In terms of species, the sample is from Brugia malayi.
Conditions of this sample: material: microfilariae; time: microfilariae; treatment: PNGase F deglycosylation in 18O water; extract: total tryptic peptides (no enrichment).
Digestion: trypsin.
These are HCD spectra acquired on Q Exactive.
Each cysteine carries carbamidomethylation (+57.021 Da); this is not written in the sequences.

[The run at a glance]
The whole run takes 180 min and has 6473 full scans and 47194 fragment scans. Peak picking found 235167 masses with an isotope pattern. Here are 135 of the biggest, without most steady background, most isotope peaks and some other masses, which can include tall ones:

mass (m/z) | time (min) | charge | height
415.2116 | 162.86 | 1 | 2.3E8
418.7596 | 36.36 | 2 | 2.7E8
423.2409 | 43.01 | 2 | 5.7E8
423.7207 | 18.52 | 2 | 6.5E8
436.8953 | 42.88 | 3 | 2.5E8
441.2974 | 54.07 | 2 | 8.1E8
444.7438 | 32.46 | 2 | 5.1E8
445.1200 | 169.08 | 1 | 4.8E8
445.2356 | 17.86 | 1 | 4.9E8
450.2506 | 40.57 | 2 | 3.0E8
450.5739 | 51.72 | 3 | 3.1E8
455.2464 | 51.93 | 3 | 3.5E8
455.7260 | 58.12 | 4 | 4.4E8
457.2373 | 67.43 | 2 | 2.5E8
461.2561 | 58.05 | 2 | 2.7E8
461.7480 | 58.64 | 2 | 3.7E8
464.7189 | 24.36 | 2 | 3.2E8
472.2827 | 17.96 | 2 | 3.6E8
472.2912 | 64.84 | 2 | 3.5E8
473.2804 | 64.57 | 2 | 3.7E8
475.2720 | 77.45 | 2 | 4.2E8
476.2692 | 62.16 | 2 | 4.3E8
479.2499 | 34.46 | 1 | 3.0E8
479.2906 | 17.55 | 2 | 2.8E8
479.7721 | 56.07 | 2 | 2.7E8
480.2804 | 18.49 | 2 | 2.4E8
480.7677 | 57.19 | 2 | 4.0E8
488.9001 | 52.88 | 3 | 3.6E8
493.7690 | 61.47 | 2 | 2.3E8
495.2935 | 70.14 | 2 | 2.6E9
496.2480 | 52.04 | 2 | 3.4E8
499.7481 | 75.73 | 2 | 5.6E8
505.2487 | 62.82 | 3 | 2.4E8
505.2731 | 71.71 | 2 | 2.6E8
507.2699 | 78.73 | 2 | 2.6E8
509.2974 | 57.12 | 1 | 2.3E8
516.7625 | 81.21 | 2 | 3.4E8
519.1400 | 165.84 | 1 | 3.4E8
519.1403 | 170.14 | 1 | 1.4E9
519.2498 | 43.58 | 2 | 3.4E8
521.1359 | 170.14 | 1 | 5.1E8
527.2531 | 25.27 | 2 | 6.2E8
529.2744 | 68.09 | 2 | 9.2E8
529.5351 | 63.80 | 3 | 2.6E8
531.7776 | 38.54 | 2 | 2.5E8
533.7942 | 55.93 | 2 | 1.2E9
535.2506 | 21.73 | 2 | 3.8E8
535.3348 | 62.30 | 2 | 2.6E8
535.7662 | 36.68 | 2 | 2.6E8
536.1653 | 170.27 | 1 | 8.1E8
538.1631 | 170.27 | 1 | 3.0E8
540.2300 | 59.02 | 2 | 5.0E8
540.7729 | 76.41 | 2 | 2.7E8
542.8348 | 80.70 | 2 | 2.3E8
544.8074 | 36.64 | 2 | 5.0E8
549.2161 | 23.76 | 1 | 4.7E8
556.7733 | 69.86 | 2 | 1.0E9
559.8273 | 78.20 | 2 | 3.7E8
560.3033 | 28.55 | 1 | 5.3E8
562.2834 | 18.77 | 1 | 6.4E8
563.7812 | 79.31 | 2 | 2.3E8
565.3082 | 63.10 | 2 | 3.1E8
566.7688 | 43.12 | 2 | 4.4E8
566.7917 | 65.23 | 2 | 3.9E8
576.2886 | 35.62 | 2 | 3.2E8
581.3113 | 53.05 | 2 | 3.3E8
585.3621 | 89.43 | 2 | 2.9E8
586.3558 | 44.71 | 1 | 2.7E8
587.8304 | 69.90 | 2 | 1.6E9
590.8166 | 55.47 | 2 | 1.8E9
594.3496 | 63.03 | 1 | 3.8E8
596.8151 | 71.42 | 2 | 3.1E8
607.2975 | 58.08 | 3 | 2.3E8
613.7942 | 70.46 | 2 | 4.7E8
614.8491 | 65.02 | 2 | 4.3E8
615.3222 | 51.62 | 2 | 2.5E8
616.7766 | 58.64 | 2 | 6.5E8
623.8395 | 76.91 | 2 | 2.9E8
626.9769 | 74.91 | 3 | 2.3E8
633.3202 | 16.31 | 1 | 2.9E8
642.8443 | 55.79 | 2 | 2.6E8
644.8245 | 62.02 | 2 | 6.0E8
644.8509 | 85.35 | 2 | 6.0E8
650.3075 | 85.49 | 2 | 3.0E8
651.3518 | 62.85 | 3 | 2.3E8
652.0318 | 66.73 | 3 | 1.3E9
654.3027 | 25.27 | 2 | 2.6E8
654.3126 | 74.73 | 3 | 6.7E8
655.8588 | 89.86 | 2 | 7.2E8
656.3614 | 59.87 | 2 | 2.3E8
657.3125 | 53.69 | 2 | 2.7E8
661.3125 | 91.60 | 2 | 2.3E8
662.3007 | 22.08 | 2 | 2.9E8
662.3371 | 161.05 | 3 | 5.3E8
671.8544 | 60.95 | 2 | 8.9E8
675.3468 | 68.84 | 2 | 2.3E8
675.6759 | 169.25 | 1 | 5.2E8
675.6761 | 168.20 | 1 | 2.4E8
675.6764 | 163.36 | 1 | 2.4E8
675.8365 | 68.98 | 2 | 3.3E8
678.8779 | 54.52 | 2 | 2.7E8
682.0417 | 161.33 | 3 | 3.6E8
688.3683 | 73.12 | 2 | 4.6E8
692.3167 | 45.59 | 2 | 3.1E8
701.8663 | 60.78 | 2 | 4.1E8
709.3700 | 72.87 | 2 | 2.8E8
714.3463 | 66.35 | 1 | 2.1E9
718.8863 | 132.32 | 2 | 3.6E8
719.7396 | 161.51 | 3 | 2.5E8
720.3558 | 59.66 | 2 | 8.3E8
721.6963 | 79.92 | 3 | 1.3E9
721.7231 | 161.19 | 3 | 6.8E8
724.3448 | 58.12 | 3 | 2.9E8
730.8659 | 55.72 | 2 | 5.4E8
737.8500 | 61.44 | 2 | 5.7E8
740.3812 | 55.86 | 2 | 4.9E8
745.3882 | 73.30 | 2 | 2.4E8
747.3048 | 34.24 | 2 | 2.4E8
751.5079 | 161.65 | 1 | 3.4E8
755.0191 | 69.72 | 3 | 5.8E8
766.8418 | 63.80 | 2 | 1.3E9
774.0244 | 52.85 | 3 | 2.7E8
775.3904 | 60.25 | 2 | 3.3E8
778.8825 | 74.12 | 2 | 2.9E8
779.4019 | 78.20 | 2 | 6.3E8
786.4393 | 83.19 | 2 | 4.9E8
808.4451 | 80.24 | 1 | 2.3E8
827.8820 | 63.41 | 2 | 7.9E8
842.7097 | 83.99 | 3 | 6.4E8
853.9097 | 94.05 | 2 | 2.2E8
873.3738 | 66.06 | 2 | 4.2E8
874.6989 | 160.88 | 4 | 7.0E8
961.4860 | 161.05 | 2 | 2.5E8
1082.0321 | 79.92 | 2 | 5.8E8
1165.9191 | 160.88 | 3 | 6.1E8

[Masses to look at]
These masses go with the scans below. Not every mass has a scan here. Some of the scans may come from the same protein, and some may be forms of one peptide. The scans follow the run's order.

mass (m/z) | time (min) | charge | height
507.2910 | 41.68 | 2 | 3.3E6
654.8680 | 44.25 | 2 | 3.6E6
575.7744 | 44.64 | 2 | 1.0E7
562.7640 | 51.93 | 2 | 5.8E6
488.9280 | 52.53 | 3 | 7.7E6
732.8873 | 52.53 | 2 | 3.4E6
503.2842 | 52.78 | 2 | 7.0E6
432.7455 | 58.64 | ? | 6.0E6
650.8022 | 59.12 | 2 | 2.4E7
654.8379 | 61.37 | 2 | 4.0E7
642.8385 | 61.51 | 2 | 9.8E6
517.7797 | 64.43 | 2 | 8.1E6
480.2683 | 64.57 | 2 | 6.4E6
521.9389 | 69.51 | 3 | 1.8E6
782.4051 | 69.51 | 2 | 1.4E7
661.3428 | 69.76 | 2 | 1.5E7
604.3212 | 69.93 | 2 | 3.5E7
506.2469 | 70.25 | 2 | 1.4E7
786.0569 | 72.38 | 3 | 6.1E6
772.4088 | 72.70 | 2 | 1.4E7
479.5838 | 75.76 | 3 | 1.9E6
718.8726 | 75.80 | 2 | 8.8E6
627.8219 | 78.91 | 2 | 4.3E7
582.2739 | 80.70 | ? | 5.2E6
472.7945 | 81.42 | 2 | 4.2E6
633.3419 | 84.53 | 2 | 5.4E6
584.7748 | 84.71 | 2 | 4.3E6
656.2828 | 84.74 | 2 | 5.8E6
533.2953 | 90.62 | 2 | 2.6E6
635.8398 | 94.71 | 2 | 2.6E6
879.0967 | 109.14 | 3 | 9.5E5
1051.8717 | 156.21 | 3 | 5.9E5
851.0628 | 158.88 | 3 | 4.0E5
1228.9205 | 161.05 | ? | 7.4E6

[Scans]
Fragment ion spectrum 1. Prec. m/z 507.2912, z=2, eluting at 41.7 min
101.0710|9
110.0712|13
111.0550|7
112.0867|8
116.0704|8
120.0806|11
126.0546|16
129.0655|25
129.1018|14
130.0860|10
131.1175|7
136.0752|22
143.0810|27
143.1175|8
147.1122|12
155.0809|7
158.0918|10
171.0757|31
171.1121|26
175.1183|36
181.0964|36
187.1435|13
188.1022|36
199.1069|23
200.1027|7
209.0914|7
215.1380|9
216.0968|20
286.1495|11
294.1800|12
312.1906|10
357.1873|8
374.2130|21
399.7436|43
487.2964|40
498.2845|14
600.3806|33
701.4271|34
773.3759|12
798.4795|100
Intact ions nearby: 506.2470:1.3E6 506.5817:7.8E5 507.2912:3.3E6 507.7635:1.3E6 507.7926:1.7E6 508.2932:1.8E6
Peaks accounted for: 101.07 [immonium Q] | 112.09 [immonium R-NH3] | 158.09 [y1-NH3] | 171.11 [TP-CO internal] | 175.12 [y1] | 181.10 [TP-H2O internal] | 187.14 [TI-CO internal] | 188.10 [a2] | 199.11 [TP internal] | 200.10 [AQ internal] | 215.14 [TI internal] | 216.10 [b2] | 286.15 [y2-NH3] | 294.18 [PTI-H2O internal] | 312.19 [PTI internal] | 357.19 [y3-NH3] | 374.21 [y3] | 399.74 [y7^2] | 487.30 [y4] | 498.28 [precursor-H2O^2] | 600.38 [y5] | 701.43 [y6] | 798.48 [y7]
Rank 1: NTPTILAQR (99%)
Source protein: Bm4358 (A0A7I4KH49)

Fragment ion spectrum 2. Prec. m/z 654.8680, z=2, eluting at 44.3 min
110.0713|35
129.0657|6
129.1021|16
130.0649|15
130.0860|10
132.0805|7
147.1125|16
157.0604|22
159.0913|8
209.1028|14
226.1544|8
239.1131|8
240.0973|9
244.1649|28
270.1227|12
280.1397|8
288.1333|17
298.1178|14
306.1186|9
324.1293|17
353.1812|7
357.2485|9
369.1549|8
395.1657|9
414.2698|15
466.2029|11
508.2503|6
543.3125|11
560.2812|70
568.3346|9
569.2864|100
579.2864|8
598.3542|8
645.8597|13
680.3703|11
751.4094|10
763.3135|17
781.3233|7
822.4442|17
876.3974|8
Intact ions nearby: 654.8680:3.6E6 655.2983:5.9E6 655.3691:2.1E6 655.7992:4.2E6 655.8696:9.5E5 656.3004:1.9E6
Peaks accounted for: 129.10 [y1-H2O] | 130.09 [y1-NH3] | 147.11 [y1] | 239.11 [b2-H2O] | 240.10 [b2-NH3] | 353.18 [b3-NH3] | 414.27 [y4] | 598.35 [y6] | 645.86 [precursor-H2O^2] | 822.44 [y8-H2O]
Rank 1: QQIVQNPSPGLK (90%)
Source protein: Bm4358 (A0A7I4KH49)

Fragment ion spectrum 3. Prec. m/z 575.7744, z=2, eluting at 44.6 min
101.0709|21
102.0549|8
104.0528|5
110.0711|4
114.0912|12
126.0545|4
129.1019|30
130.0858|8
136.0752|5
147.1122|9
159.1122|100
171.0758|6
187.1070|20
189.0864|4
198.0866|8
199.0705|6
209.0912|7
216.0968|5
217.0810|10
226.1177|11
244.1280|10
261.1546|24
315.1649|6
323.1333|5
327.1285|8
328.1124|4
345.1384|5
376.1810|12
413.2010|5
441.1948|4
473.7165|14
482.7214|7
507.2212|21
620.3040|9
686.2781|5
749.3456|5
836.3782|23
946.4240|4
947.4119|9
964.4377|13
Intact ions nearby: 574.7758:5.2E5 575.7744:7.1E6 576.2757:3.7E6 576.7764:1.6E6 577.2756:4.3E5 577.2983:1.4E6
Peaks accounted for: 101.07 [immonium Q] | 102.05 [immonium E] | 104.05 [immonium M] | 129.10 [y1-H2O] | 130.09 [y1-NH3] | 147.11 [y1] | 159.11 [a2] | 187.11 [b2] | 189.09 [SE-CO internal] | 198.09 [QS-H2O internal] | 199.07 [SE-H2O internal] | 216.10 [QS internal] | 217.08 [SE internal] | 244.13 [y2-NH3] | 261.15 [y2] | 315.16 [b3] | 327.13 [QSE-H2O internal] | 345.14 [QSE internal] | 376.18 [y3] | 473.72 [y8-H2O^2] | 482.72 [y8^2] | 507.22 [y4] | 620.30 [y5] | 749.35 [y6] | 836.38 [y7] | 946.42 [y8-H2O] | 947.41 [y8-NH3] | 964.44 [y8]
Rank 1: SVQSEIMDNK (99%)
Source protein: ATP synthase subunit b (Bma-asb-1, A0A0H5S422)

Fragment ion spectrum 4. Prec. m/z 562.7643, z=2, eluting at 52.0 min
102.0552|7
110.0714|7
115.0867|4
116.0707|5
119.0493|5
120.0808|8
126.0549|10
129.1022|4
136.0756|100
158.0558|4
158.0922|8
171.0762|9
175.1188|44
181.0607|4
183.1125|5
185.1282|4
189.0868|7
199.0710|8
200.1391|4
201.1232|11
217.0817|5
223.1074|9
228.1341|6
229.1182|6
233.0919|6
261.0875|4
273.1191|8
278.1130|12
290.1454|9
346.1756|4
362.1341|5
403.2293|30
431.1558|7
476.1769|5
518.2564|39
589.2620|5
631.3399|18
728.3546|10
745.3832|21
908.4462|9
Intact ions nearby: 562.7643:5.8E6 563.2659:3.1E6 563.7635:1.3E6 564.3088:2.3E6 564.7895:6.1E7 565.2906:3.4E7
Peaks accounted for: 102.06 [a1] | 136.08 [immonium Y] | 158.09 [y1-NH3] | 175.12 [y1] | 189.09 [a2] | 199.07 [b2-H2O] | 200.14 [NL-CO internal] | 201.12 [LD-CO internal] | 217.08 [b2] | 228.13 [NL internal] | 229.12 [LD internal] | 273.12 [y2-NH3] | 278.11 [YN internal] | 290.15 [y2] | 362.13 [b3-H2O] | 403.23 [y3] | 476.18 [b4-H2O] | 518.26 [y4] | 589.26 [b5-H2O] | 631.34 [y5] | 728.35 [y6-NH3] | 745.38 [y6] | 908.45 [y7]
Rank 1: ESYNLDIDR (99%)
Source protein: Bm4358 (A0A7I4KH49)

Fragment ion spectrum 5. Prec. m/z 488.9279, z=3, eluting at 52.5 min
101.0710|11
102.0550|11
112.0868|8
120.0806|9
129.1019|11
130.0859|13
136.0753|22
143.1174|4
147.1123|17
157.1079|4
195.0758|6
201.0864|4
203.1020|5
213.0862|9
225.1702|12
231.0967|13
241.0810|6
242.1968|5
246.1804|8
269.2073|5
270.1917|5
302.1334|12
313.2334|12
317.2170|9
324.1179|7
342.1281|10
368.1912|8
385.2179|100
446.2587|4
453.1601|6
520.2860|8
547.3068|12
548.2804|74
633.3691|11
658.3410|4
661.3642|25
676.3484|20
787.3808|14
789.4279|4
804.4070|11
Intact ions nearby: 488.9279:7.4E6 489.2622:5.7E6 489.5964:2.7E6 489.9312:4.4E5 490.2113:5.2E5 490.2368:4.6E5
Peaks accounted for: 101.07 [immonium Q] | 102.06 [immonium E] | 112.09 [immonium R-NH3] | 129.10 [y1-H2O] | 130.09 [y1-NH3] | 136.08 [immonium Y] | 147.11 [y1] | 201.09 [EA internal] | 203.10 [ET-CO internal] | 213.09 [ET-H2O internal] | 231.10 [ET internal] | 242.20 [a2] | 246.18 [y2] | 270.19 [b2] | 302.13 [TEA internal] | 317.22 [y3] | 368.19 [b3-NH3] | 385.22 [b3] | 446.26 [y4] | 520.29 [a4] | 547.31 [y5] | 548.28 [b4] | 633.37 [a5] | 658.34 [y6-H2O] | 661.36 [b5] | 676.35 [y6] | 787.38 [y7-NH3] | 789.43 [b6] | 804.41 [y7]
Rank 1: RLDYLQETEAVK (99%)
Source protein: ATP synthase subunit b (Bma-asb-1, A0A0H5S422)

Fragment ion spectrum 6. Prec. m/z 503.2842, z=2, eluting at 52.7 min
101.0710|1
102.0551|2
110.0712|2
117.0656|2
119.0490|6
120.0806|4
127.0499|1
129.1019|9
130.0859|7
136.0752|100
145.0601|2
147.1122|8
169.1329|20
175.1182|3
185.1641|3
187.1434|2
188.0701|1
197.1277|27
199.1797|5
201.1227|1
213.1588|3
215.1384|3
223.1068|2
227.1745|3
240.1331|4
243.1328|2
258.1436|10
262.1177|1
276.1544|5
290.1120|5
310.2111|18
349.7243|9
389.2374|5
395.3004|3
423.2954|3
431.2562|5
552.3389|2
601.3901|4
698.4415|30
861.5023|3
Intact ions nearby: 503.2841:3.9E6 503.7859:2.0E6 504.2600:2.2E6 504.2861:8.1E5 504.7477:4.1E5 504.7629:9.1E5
Peaks accounted for: 102.06 [immonium E] | 117.07 [a2] | 127.05 [b2-H2O] | 129.10 [y1-H2O] | 130.09 [y1-NH3] | 136.08 [immonium Y] | 145.06 [b2] | 147.11 [y1] | 169.13 [PV-CO internal] | 185.16 [VL-CO internal] | 197.13 [PV internal] | 199.18 [LI-CO internal] | 213.16 [VL internal] | 215.14 [IE-CO internal] | 227.17 [LI internal] | 243.13 [IE internal] | 258.14 [y2-H2O] | 276.15 [y2] | 290.11 [b3-H2O] | 310.21 [PVL internal] | 349.72 [y6^2] | 389.24 [y3] | 423.30 [PVLI internal] | 431.26 [y7^2] | 552.34 [PVLIE internal] | 601.39 [y5] | 698.44 [y6] | 861.50 [y7]
Rank 1: GSYPVLIEK (95%)
Source protein: CD36 family protein (Bma-scav-3, A0A4E9F492)

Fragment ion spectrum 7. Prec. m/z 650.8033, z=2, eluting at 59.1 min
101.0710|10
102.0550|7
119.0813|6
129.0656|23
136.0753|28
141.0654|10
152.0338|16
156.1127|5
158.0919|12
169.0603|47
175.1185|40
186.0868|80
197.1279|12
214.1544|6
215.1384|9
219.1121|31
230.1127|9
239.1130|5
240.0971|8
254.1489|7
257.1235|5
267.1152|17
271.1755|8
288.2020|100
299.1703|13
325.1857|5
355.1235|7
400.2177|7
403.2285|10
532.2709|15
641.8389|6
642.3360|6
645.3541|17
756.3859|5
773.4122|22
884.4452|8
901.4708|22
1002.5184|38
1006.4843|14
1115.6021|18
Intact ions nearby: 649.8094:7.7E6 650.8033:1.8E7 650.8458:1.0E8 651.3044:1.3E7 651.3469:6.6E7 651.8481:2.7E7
Peaks accounted for: 101.07 [immonium Q] | 102.06 [immonium E] | 136.08 [immonium Y] | 267.12 [a2] | 1006.48 [y8]
Rank 1: YMDTCIEQLK (60%)
Source protein: ATP synthase subunit b (Bma-asb-1, A0A0H5S422), if the peptide is right
Likely interfering peptide: GQLTQQIEDIR [z=2] - 175.12 [y1] | 186.09 [b2] | 288.20 [y2] | 299.17 [b3] | 400.22 [b4] | 403.23 [y3] | 532.27 [y4] | 645.35 [y5] | 773.41 [y6] | 901.47 [y7] | 1002.52 [y8] | 1115.60 [y9]

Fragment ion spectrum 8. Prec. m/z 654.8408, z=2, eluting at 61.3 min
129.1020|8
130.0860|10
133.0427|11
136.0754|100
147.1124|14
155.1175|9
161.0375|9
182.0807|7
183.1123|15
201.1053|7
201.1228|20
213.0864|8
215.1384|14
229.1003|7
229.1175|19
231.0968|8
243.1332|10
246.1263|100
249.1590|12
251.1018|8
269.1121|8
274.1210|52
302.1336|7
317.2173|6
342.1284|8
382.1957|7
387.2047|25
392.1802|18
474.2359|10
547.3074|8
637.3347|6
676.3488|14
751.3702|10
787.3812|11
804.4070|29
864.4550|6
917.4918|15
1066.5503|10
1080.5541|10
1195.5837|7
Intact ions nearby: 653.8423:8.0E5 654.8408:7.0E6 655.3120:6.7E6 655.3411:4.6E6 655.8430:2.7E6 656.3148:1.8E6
Compared with scan 5, this peptide measures about 156.09 Da lighter. The peaks in common include that scan's y1, y3, y5, y6 and y7. Moved by the same mass: scan 5's b3 to 229.12 (b2 here), b4 to 392.18 (b3 here).
Peaks accounted for: 129.10 [y1-H2O] | 130.09 [y1-NH3] | 136.08 [immonium Y] | 147.11 [y1] | 201.12 [a2] | 213.09 [ET-H2O internal] | 229.12 [b2] | 231.10 [ET internal] | 302.13 [TEA internal] | 317.22 [y3] | 392.18 [b3] | 547.31 [y5] | 676.35 [y6] | 787.38 [y7-NH3] | 804.41 [y7] | 917.49 [y8] | 1080.55 [y9] | 1195.58 [y10]
Rank 1: LDYLQETEAVK (99%)
Source protein: ATP synthase subunit b (Bma-asb-1, A0A0H5S422)

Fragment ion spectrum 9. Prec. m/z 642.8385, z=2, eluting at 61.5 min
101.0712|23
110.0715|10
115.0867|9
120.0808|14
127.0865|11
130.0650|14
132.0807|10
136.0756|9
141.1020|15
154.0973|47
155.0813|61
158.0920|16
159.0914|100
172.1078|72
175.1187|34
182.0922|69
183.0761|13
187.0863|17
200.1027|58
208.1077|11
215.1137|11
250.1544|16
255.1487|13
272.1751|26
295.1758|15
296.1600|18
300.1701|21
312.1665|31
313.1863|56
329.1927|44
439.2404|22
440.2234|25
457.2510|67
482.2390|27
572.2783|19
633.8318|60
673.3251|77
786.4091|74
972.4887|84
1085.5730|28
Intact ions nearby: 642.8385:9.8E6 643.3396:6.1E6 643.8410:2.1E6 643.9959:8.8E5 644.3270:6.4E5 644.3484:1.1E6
Peaks accounted for: 101.07 [a1] | 127.09 [PG-CO internal] | 155.08 [PG internal] | 158.09 [y1-NH3] | 159.09 [immonium W] | 172.11 [a2] | 175.12 [y1] | 182.09 [b2-H2O] | 183.08 [b2-NH3] | 200.10 [b2] | 215.11 [y2-NH3] | 272.18 [IW-CO internal] | 295.18 [b3-H2O] | 296.16 [b3-NH3] | 300.17 [IW internal] | 312.17 [y3-NH3] | 313.19 [b3] | 329.19 [y3] | 439.24 [y4-H2O] | 440.22 [y4-NH3] | 457.25 [y4] | 482.24 [b4-NH3] | 572.28 [y5] | 633.83 [precursor-H2O^2] | 673.33 [y6] | 786.41 [y7] | 972.49 [y8] | 1085.57 [y9]
Rank 1: QAIWLTDQPGR (99%)
Source protein: Bm4358 (A0A7I4KH49)

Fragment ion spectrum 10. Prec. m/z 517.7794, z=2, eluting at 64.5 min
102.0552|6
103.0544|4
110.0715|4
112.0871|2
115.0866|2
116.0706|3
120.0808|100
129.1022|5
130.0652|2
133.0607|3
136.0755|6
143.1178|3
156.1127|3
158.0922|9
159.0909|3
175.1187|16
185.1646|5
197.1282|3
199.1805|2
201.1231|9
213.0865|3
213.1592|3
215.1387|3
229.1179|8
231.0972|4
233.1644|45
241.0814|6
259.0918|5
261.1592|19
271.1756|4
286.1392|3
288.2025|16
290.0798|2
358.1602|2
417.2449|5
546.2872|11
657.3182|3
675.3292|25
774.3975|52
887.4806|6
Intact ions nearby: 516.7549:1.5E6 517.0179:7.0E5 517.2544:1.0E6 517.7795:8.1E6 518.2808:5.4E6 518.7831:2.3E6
Peaks accounted for: 102.06 [immonium E] | 112.09 [immonium R-NH3] | 120.08 [immonium F] | 158.09 [y1-NH3] | 175.12 [y1] | 185.16 [LV-CO internal] | 201.12 [VE-CO internal] | 213.16 [LV internal] | 229.12 [VE internal] | 231.10 [EE-CO internal] | 233.16 [a2] | 241.08 [EE-H2O internal] | 259.09 [EE internal] | 261.16 [b2] | 271.18 [y2-NH3] | 288.20 [y2] | 358.16 [VEE internal] | 417.24 [y3] | 546.29 [y4] | 657.32 [y5-H2O] | 675.33 [y5] | 774.40 [y6] | 887.48 [y7]
Rank 1: FLVEEELR (99%)
Source protein: Nuclear cap-binding protein subunit 1 (Bma-ncbp-1.1, A0A4E9EZH0)

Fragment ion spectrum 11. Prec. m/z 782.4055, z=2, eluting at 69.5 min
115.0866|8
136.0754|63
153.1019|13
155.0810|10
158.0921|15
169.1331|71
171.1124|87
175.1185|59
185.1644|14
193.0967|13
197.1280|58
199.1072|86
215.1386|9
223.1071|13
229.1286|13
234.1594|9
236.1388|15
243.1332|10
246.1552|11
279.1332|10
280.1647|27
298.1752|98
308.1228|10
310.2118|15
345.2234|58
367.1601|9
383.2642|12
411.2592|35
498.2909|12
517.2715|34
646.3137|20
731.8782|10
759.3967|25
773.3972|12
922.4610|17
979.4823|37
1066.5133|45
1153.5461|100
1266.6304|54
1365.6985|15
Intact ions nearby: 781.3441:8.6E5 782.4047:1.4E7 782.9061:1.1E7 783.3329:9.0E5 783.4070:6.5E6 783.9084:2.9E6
Peaks accounted for: 136.08 [immonium Y] | 158.09 [y1-NH3] | 169.13 [PV-CO internal] | 171.11 [a2] | 175.12 [y1] | 197.13 [PV internal] | 199.11 [b2] | 215.14 [LE-CO internal] | 229.13 [y2-NH3] | 243.13 [LE internal] | 246.16 [y2] | 280.16 [b3-H2O] | 298.18 [b3] | 308.12 [SGY internal] | 310.21 [PVL internal] | 345.22 [y3] | 383.26 [a4] | 411.26 [b4] | 498.29 [b5] | 517.27 [y5] | 646.31 [y6] | 731.88 [y14^2] | 759.40 [y7] | 773.40 [precursor-H2O^2] | 922.46 [y8] | 979.48 [y9] | 1066.51 [y10] | 1153.55 [y11] | 1266.63 [y12] | 1365.70 [y13]
Rank 1: TPVLSSGYLEGDVAR (99%)
Source protein: Bm4358 (A0A7I4KH49)

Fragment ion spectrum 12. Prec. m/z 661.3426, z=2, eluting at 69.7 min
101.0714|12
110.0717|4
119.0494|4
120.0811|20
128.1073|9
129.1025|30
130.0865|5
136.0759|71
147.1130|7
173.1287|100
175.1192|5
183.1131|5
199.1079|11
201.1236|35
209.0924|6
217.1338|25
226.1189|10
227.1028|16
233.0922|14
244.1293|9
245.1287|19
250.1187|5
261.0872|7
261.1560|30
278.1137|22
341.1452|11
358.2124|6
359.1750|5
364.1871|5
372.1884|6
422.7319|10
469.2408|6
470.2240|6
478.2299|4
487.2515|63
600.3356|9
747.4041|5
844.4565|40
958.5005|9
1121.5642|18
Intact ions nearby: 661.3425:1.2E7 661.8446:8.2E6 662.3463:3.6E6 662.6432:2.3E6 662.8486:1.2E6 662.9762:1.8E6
Peaks accounted for: 120.08 [immonium F] | 129.10 [y1-H2O] | 130.09 [y1-NH3] | 136.08 [immonium Y] | 147.11 [y1] | 173.13 [a2] | 183.11 [b2-H2O] | 199.11 [PE-CO internal] | 201.12 [b2] | 209.09 [PE-H2O internal] | 217.13 [PF-CO internal] | 227.10 [PE internal] | 244.13 [y2-NH3] | 245.13 [PF internal] | 250.12 [YN-CO internal] | 261.16 [y2] | 278.11 [YN internal] | 341.15 [PEN internal] | 358.21 [PFL internal] | 364.19 [b3] | 372.19 [y3-H2O] | 422.73 [y7^2] | 469.24 [y4-H2O] | 470.22 [y4-NH3] | 478.23 [b4] | 487.25 [y4] | 600.34 [y5] | 747.40 [y6] | 844.46 [y7] | 958.50 [y8] | 1121.56 [y9]
Rank 1: TVYNPFLPENK (99%)
Source protein: CD36 family protein (Bma-scav-3, A0A4E9F492)

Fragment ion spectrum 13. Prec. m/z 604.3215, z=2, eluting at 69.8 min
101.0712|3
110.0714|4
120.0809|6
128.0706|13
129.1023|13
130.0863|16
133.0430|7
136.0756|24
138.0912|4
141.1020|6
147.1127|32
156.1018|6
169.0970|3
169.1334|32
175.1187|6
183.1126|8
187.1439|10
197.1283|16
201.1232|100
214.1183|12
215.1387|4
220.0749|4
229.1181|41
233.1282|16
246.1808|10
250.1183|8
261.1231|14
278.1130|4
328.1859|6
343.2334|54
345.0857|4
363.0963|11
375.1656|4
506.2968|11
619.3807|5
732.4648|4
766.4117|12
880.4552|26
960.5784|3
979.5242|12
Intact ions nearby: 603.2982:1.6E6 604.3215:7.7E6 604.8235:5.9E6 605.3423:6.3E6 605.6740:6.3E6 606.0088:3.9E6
Peaks accounted for: 129.10 [y1-H2O] | 130.09 [y1-NH3] | 136.08 [immonium Y] | 147.11 [y1] | 169.13 [PV-CO internal] | 197.13 [PV internal] | 201.12 [a2] | 214.12 [VN internal] | 229.12 [b2] | 233.13 [YP-CO internal] | 246.18 [y2] | 250.12 [NY-CO internal] | 261.12 [YP internal] | 278.11 [NY internal] | 328.19 [b3] | 343.23 [y3] | 375.17 [NYP internal] | 506.30 [y4] | 766.41 [y6] | 880.46 [y7] | 979.52 [y8]
Rank 1: DLVNYPYPVK (99%)
Source protein: ATP synthase subunit b (Bma-asb-1, A0A0H5S422)

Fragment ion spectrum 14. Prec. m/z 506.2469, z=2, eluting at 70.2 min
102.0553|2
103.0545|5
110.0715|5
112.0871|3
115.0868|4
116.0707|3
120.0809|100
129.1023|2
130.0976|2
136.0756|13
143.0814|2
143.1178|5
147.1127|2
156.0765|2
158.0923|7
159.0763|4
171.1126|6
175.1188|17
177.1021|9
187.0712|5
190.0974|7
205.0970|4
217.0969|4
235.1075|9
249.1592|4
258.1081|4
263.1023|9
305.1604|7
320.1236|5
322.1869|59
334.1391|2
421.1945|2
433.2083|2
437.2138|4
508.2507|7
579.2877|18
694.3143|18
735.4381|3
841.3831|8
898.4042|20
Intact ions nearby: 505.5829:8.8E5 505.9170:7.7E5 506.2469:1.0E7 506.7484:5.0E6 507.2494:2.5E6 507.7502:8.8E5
Peaks accounted for: 112.09 [immonium R-NH3] | 115.09 [AA-CO internal] | 120.08 [immonium F] | 143.08 [AA internal] | 143.12 [a2] | 158.09 [y1-NH3] | 159.08 [DA-CO internal] | 171.11 [b2] | 175.12 [y1] | 177.10 [GF-CO internal] | 187.07 [DA internal] | 205.10 [GF internal] | 235.11 [FD-CO internal] | 258.11 [DAA internal] | 263.10 [FD internal] | 305.16 [y2-NH3] | 320.12 [GFD internal] | 322.19 [y2] | 334.14 [FDA internal] | 421.19 [y7^2] | 433.21 [b4] | 437.21 [y3] | 508.25 [y4] | 579.29 [y5] | 694.31 [y6] | 841.38 [y7] | 898.40 [y8]
Rank 1: LGFDAADFR (99%)
Source protein: Bm4358 (A0A7I4KH49)

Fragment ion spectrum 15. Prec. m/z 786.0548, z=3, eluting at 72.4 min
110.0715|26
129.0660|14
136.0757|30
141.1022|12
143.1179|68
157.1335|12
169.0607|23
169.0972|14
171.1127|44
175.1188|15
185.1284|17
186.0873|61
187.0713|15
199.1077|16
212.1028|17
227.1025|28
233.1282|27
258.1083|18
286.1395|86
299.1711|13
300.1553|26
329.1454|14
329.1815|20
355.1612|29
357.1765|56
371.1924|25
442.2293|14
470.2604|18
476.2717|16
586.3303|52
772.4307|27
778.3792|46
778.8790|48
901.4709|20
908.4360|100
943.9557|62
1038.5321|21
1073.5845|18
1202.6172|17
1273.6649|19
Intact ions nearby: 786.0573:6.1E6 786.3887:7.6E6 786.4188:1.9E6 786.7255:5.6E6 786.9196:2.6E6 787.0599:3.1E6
Peaks accounted for: 110.07 [immonium H] | 136.08 [immonium Y] | 141.10 [AP-CO internal] | 143.12 [a2] | 157.13 [AI-CO internal] | 169.10 [AP internal] | 171.11 [b2] | 175.12 [y1] | 185.13 [AI internal] | 187.07 [DA internal] | 199.11 [PE-CO internal] | 212.10 [PN internal] | 227.10 [PE internal] | 258.11 [EQ internal] | 286.14 [b3] | 300.16 [DAI internal] | 329.18 [a4] | 355.16 [PEQ internal] | 357.18 [b4] | 371.19 [DAIA internal] | 470.26 [b5] | 586.33 [y5] | 772.43 [y7] | 778.38 [y13^2] | 778.88 [y13^2 iso1] | 901.47 [y8] | 908.44 [y15^2] | 943.96 [y16^2] | 1038.53 [y9]
Rank 1: AVDAIAPYPEQYHESVPNLSR (99%)
Source protein: Bm4358 (A0A7I4KH49)

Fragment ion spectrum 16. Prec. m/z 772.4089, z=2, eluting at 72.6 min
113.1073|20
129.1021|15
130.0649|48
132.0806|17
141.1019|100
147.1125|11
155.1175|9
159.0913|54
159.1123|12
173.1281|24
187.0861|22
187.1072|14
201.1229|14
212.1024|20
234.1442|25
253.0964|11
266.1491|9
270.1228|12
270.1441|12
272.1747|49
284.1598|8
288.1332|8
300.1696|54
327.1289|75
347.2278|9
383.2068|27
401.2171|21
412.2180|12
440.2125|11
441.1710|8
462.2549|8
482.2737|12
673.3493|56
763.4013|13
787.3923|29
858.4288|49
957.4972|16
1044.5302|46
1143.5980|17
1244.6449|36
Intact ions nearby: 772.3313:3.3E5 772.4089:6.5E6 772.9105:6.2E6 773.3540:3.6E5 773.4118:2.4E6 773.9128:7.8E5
Peaks accounted for: 129.10 [y1-H2O] | 147.11 [y1] | 159.09 [immonium W] | 159.11 [VS-CO internal] | 173.13 [TV-CO internal] | 187.11 [VS internal] | 201.12 [TV internal] | 212.10 [NP internal] | 234.14 [y2] | 270.12 [WT-H2O internal] | 272.17 [a2] | 288.13 [WT internal] | 300.17 [b2] | 327.13 [PND internal] | 347.23 [y3] | 383.21 [b3-H2O] | 401.22 [b3] | 440.21 [PNDI internal] | 441.17 [NPND internal] | 462.25 [y4] | 482.27 [b4-H2O] | 673.35 [y6] | 763.40 [precursor-H2O^2] | 787.39 [y7] | 858.43 [y8] | 957.50 [y9] | 1044.53 [y10] | 1143.60 [y11] | 1244.64 [y12]
Rank 1: IWTVSVANPNDISK (99%)
Source protein: CD36 family protein (Bma-scav-3, A0A4E9F492)

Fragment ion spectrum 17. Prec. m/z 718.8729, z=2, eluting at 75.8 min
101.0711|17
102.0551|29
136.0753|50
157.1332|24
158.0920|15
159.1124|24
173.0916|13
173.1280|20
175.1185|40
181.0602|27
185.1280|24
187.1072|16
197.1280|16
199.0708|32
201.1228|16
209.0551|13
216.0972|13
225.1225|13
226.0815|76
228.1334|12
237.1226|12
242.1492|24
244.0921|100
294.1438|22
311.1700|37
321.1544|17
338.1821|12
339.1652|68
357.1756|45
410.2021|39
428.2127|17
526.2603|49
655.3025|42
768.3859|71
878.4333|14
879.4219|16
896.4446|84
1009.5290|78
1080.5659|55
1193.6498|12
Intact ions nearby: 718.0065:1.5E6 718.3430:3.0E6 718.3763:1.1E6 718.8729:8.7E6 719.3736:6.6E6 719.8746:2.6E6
Peaks accounted for: 101.07 [immonium Q] | 102.06 [a1] | 136.08 [immonium Y] | 157.13 [LA-CO internal] | 158.09 [y1-NH3] | 175.12 [y1] | 185.13 [LA internal] | 216.10 [a2] | 226.08 [b2-H2O] | 228.13 [NL internal] | 242.15 [LQ internal] | 244.09 [b2] | 321.15 [y2-NH3] | 338.18 [y2] | 339.17 [b3-H2O] | 357.18 [b3] | 410.20 [b4-H2O] | 428.21 [b4] | 526.26 [y4] | 655.30 [y5] | 768.39 [y6] | 878.43 [y7-H2O] | 879.42 [y7-NH3] | 896.44 [y7] | 1009.53 [y8] | 1080.57 [y9] | 1193.65 [y10]
Rank 1: ENLALQLESTYR (99%)
Source protein: ATP synthase subunit b (Bma-asb-1, A0A0H5S422)

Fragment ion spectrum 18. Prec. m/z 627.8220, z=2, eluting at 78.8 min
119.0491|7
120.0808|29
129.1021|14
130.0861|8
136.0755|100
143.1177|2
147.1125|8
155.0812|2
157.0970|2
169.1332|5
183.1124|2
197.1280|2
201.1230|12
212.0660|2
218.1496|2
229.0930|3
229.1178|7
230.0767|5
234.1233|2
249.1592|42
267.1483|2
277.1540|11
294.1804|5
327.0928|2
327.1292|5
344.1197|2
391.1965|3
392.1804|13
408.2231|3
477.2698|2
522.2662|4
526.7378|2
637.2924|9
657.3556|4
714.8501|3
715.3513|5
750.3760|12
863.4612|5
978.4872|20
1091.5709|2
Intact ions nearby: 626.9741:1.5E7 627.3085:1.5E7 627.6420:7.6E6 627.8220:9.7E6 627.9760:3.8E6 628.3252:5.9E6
Peaks accounted for: 120.08 [immonium F] | 129.10 [y1-H2O] | 130.09 [y1-NH3] | 136.08 [immonium Y] | 147.11 [y1] | 201.12 [LD-CO internal] | 229.09 [NN internal] | 229.12 [LD internal] | 230.08 [DN internal] | 249.16 [a2] | 277.15 [b2] | 294.18 [y2] | 344.12 [DNN internal] | 391.20 [y3-NH3] | 392.18 [b3] | 408.22 [y3] | 522.27 [y4] | 637.29 [y5] | 750.38 [y6] | 863.46 [y7] | 978.49 [y8] | 1091.57 [y9]
Rank 1: YLDIIDNNFK (99%)
Source protein: ATP synthase subunit b (Bma-asb-1, A0A0H5S422)

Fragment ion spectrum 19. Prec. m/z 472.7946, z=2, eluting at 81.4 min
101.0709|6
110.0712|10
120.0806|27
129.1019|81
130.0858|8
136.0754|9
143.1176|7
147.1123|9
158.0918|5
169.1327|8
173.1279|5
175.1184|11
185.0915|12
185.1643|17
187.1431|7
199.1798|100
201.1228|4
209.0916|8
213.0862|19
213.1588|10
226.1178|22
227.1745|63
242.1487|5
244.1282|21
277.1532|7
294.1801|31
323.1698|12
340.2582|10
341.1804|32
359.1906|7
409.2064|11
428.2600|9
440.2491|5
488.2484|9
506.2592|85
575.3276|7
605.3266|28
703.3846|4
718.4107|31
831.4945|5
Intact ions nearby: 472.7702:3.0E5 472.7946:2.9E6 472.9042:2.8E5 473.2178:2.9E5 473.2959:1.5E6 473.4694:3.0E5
Peaks accounted for: 120.08 [immonium F] | 185.09 [PD-CO internal] | 185.16 [IV-CO internal] | 199.18 [a2] | 213.09 [PD internal] | 213.16 [IV internal] | 227.17 [b2] | 244.13 [DK internal] | 277.15 [y2-NH3] | 294.18 [y2] | 340.26 [b3] | 341.18 [PDK internal] | 409.21 [y3] | 440.25 [VPDK internal] | 488.25 [y4-H2O] | 506.26 [y4] | 605.33 [y5] | 718.41 [y6] | 831.49 [y7]
Rank 1: LLIVPDKF (99%)
Source protein: ATP synthase subunit b (Bma-asb-1, A0A0H5S422)

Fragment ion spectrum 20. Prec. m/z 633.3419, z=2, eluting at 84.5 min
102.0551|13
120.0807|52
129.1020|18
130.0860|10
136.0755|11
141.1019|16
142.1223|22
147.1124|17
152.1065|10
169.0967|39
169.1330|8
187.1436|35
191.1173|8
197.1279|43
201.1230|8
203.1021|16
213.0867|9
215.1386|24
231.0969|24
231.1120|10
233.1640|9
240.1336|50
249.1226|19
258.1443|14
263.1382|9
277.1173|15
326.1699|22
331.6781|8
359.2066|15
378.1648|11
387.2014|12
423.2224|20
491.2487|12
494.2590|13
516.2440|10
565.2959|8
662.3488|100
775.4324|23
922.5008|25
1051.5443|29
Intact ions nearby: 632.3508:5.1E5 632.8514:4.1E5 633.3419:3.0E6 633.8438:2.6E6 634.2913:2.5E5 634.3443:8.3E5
Peaks accounted for: 102.06 [immonium E] | 120.08 [immonium F] | 129.10 [y1-H2O] | 130.09 [y1-NH3] | 141.10 [PA-CO internal] | 147.11 [y1] | 169.10 [PA internal] | 187.14 [a2] | 197.13 [b2-H2O] | 203.10 [TE-CO internal] | 213.09 [TE-H2O internal] | 215.14 [b2] | 231.10 [TE internal] | 240.13 [PAA internal] | 249.12 [EF-CO internal] | 258.14 [y2-H2O] | 277.12 [EF internal] | 326.17 [b3-H2O] | 331.68 [y6^2] | 378.16 [TEF internal] | 387.20 [PAAF internal] | 423.22 [y3] | 491.25 [b4] | 494.26 [y4] | 516.24 [PAAFE internal] | 565.30 [y5] | 662.35 [y6] | 775.43 [y7] | 922.50 [y8] | 1051.54 [y9]
Rank 1: LTEFLPAAFEK (99%)
Source protein: Nuclear cap-binding protein subunit 1 (Bma-ncbp-1.1, A0A4E9EZH0)

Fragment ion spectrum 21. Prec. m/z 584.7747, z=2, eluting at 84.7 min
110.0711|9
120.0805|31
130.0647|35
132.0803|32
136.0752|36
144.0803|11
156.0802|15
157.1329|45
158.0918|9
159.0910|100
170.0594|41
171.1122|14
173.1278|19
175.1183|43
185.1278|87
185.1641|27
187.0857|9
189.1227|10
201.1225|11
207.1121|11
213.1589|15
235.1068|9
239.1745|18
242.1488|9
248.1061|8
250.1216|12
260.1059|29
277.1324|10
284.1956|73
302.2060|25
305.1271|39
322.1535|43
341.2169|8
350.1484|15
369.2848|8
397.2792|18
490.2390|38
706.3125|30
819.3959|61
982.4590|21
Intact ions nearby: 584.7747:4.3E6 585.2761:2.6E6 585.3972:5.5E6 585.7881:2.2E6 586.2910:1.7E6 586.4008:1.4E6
Peaks accounted for: 136.08 [immonium Y] | 158.09 [y1-NH3] | 159.09 [immonium W] | 175.12 [y1] | 322.15 [a2] | 350.15 [b2] | 490.24 [y3] | 706.31 [y5] | 819.40 [y6] | 982.46 [y7]
Rank 1: WYLTDWER (99%)
Source protein: Bm4358 (A0A7I4KH49)

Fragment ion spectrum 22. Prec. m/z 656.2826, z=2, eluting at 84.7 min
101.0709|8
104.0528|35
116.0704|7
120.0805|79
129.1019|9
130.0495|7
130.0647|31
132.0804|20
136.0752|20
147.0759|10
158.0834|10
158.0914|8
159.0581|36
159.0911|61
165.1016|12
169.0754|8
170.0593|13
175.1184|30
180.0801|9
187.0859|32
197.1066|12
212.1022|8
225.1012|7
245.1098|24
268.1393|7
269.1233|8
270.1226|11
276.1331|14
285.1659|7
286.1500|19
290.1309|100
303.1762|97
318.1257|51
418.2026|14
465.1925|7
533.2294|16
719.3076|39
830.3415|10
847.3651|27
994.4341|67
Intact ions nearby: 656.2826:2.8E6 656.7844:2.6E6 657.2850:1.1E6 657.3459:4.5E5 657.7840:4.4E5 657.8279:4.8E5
Peaks accounted for: 101.07 [immonium Q] | 104.05 [immonium M] | 120.08 [immonium F] | 158.09 [y1-NH3] | 159.09 [immonium W] | 175.12 [y1] | 276.13 [FQ internal] | 285.17 [y2-H2O] | 286.15 [y2-NH3] | 290.13 [a2] | 303.18 [y2] | 318.13 [b2] | 418.20 [y3] | 465.19 [b3] | 533.23 [y4] | 719.31 [y5] | 830.34 [y6-NH3] | 847.37 [y6] | 994.43 [y7]
Rank 1: MWFQWDDQR (98%)
Source protein: BMA-SFT-4 (Bma-sft-4, A0A4E9F1S6)

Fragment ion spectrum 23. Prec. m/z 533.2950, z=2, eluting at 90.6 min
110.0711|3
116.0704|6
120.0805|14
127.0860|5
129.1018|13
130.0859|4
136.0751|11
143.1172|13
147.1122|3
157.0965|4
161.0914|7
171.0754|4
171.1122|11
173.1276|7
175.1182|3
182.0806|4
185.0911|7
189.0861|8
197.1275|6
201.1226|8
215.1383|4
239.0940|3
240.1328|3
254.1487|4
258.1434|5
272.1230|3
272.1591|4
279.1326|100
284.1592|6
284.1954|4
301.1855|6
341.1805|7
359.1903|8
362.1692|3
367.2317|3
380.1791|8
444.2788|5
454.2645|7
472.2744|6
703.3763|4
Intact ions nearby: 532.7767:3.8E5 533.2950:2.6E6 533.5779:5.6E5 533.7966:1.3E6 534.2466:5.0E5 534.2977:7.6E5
Peaks accounted for: 136.08 [immonium Y] | 143.12 [LG-CO internal] | 161.09 [a2] | 171.08 [b2-H2O] | 171.11 [LG internal] | 173.13 [SL-CO internal] | 182.08 [y1] | 189.09 [b2] | 197.13 [IT-H2O internal] | 201.12 [SL internal] | 215.14 [IT internal] | 240.13 [SLG-H2O internal] | 258.14 [SLG internal] | 279.13 [y2] | 284.16 [b3-H2O] | 284.20 [LGI internal] | 341.18 [b4-H2O] | 359.19 [b4] | 362.17 [y3-H2O] | 380.18 [y3] | 444.28 [a5] | 454.26 [b5-H2O] | 472.27 [b5]
Rank 1: TSLGIITTPY (99%)
Source protein: Uncharacterized protein (Bm7614, A0A4E9F2F3)

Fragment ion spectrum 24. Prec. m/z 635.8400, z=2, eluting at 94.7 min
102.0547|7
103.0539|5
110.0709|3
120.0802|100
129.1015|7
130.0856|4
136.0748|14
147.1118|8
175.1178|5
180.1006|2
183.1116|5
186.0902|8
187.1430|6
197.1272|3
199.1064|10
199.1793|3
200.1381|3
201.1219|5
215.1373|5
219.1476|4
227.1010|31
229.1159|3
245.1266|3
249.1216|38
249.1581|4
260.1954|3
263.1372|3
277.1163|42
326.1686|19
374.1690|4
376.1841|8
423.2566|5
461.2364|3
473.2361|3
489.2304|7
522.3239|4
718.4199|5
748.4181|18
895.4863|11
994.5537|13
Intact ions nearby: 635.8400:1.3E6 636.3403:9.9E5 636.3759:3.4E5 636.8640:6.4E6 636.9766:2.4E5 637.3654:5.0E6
Peaks accounted for: 102.05 [immonium E] | 120.08 [immonium F] | 129.10 [y1-H2O] | 130.09 [y1-NH3] | 136.07 [immonium Y] | 147.11 [y1] | 199.11 [PE-CO internal] | 201.12 [EV-CO internal] | 227.10 [PE internal] | 229.12 [EV internal] | 245.13 [FP internal] | 249.12 [a2] | 260.20 [y2] | 263.14 [VY internal] | 277.12 [b2] | 326.17 [PEV internal] | 374.17 [FPE internal] | 376.18 [b3] | 423.26 [y3] | 473.24 [EVFP internal] | 489.23 [PEVY internal] | 522.32 [y4] | 748.42 [y6] | 895.49 [y7] | 994.55 [y8]
Rank 1: FEVFPEVYIK (99%)
Source protein: Bm4358 (A0A7I4KH49)

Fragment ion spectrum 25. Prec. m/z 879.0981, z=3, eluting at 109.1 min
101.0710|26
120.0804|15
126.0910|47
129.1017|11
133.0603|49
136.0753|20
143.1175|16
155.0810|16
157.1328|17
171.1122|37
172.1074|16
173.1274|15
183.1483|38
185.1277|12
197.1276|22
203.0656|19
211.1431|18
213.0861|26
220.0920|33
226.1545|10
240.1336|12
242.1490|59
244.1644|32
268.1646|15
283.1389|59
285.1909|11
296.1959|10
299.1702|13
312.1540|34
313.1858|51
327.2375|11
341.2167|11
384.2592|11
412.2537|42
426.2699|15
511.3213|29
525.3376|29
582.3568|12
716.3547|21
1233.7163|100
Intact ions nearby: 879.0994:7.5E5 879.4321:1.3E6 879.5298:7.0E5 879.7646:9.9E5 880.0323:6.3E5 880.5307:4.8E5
Peaks accounted for: no assignments
Rank 1: no peptide assigned
Seems to contain ions of: IGAIAVPDVIQVAPGLPK [z=2] - 171.11 [b2] | 242.15 [b3] | 244.16 [y2] | 426.27 [b5] | 511.32 [y5] | 525.34 [b6] | 582.36 [y6] | 1233.72 [y12]

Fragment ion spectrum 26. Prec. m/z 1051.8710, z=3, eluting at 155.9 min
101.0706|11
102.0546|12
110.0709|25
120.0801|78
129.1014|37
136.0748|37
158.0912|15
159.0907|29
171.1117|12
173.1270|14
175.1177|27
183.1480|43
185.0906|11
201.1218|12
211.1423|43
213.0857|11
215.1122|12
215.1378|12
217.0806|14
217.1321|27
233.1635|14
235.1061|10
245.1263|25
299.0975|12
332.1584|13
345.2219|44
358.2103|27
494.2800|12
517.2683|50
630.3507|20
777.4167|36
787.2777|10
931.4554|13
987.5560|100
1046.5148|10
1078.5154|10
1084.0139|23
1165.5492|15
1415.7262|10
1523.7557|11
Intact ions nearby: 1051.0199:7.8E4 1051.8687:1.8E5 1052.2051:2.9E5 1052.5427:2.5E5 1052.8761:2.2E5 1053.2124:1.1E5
Peaks accounted for: 102.05 [immonium E] | 120.08 [immonium F] | 158.09 [y1-NH3] | 171.11 [IG internal] | 173.13 [LS-CO internal] | 175.12 [y1] | 183.15 [LP-CO internal] | 185.09 [SP internal] | 201.12 [LS internal] | 211.14 [LP internal] | 215.11 [y2-NH3] | 217.08 [TD internal] | 217.13 [PF-CO internal] | 235.11 [FS internal] | 245.13 [PF internal] | 332.16 [FSP internal] | 345.22 [y3] | 358.21 [PFL internal] | 494.28 [y9^2] | 517.27 [y5] | 630.35 [y6] | 777.42 [y7] | 987.56 [y9]
Rank 1: KIN(+0.98)GTDGELFSPFLSESNNLPIFIGDLGR picked at isotope +2 (40%); or KINGTDGELFSPFLSESN(+0.98)NLPIFIGDLGR picked at isotope +2 (10%); or KINGTDGELFSPFLSESNN(+0.98)LPIFIGDLGR picked at isotope +2 (10%)
Source protein: CD36 family protein (Bma-scav-3, A0A4E9F492), if the peptide is right

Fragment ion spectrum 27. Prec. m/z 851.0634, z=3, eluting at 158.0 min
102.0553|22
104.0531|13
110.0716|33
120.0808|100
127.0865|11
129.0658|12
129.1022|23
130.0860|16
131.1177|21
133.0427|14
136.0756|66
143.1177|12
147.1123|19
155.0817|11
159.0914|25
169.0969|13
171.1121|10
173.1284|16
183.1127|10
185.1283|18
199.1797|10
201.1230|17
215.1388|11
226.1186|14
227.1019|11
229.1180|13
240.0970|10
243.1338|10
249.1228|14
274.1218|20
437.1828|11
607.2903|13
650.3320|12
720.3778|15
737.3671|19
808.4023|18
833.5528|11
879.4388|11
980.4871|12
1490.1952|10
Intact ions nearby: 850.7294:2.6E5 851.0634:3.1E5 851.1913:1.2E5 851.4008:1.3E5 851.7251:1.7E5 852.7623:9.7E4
Peaks accounted for: no assignments
Rank 1: unassigned

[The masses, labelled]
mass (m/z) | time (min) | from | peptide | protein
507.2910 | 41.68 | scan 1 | NTPTILAQR | Bm4358 (A0A7I4KH49)
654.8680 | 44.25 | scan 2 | QQIVQNPSPGLK | Bm4358 (A0A7I4KH49)
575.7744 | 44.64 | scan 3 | SVQSEIMDNK | Bma-asb-1
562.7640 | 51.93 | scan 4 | ESYNLDIDR | Bm4358 (A0A7I4KH49)
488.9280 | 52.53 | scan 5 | RLDYLQETEAVK | Bma-asb-1
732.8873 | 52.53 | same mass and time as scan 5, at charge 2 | RLDYLQETEAVK | Bma-asb-1
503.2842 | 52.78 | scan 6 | GSYPVLIEK | Bma-scav-3
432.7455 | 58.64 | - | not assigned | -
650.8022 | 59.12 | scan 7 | YMDTCIEQLK (uncertain) | Bma-asb-1, if the peptide is right
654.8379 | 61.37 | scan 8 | LDYLQETEAVK | Bma-asb-1
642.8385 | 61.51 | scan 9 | QAIWLTDQPGR | Bm4358 (A0A7I4KH49)
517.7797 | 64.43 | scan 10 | FLVEEELR | Bma-ncbp-1.1
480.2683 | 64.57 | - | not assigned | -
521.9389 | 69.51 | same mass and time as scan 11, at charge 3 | TPVLSSGYLEGDVAR | Bm4358 (A0A7I4KH49)
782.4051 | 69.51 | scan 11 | TPVLSSGYLEGDVAR | Bm4358 (A0A7I4KH49)
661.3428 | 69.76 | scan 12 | TVYNPFLPENK | Bma-scav-3
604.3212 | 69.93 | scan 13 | DLVNYPYPVK | Bma-asb-1
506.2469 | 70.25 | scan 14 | LGFDAADFR | Bm4358 (A0A7I4KH49)
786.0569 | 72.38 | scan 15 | AVDAIAPYPEQYHESVPNLSR | Bm4358 (A0A7I4KH49)
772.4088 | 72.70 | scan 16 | IWTVSVANPNDISK | Bma-scav-3
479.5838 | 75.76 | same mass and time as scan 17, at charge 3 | ENLALQLESTYR | Bma-asb-1
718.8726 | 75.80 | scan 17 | ENLALQLESTYR | Bma-asb-1
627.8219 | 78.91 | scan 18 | YLDIIDNNFK | Bma-asb-1
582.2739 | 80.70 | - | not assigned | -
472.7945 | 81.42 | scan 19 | LLIVPDKF | Bma-asb-1
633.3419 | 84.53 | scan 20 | LTEFLPAAFEK | Bma-ncbp-1.1
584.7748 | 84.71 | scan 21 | WYLTDWER | Bm4358 (A0A7I4KH49)
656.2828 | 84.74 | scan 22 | MWFQWDDQR | Bma-sft-4
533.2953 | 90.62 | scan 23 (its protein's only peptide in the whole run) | TSLGIITTPY | Uncharacterized protein (A0A4E9F2F3) (rests on one peptide)
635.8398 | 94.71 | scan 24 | FEVFPEVYIK | Bm4358 (A0A7I4KH49)
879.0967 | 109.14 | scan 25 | not assigned | -
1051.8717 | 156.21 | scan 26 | KIN(+0.98)GTDGELFSPFLSESNNLPIFIGDLGR picked at isotope +2 (only a guess) | Bma-scav-3, if the peptide is right
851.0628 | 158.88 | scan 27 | not assigned | -
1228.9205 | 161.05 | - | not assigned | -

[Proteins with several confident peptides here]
- Scans 1, 2, 4, 9, 11, 14, 15, 21 and 24: 9 peptides of Bm4358 (A0A7I4KH49). These scans cover residues 145-156, 265-275, 286-294, 325-333, 568-575, 993-1001, 1117-1126, 1254-1268 and 1435-1455 of its 1510 residues.
- Scans 3, 5, 8, 13, 17, 18 and 19: 7 peptides of ATP synthase subunit b (Bma-asb-1, A0A0H5S422). These scans cover residues 104-113, 122-129, 201-210, 239-250, 263-274 and 289-298 of its 320 residues. Scan 7 may belong here too.
- Scans 6, 12 and 16: 3 peptides of CD36 family protein (Bma-scav-3, A0A4E9F492). These scans cover residues 68-90 and 315-325 of its 507 residues. Scan 26 may belong here too.
- Scans 10 and 20: 2 peptides of Nuclear cap-binding protein subunit 1 (Bma-ncbp-1.1, A0A4E9EZH0). These scans cover residues 368-375 and 519-529 of its 838 residues.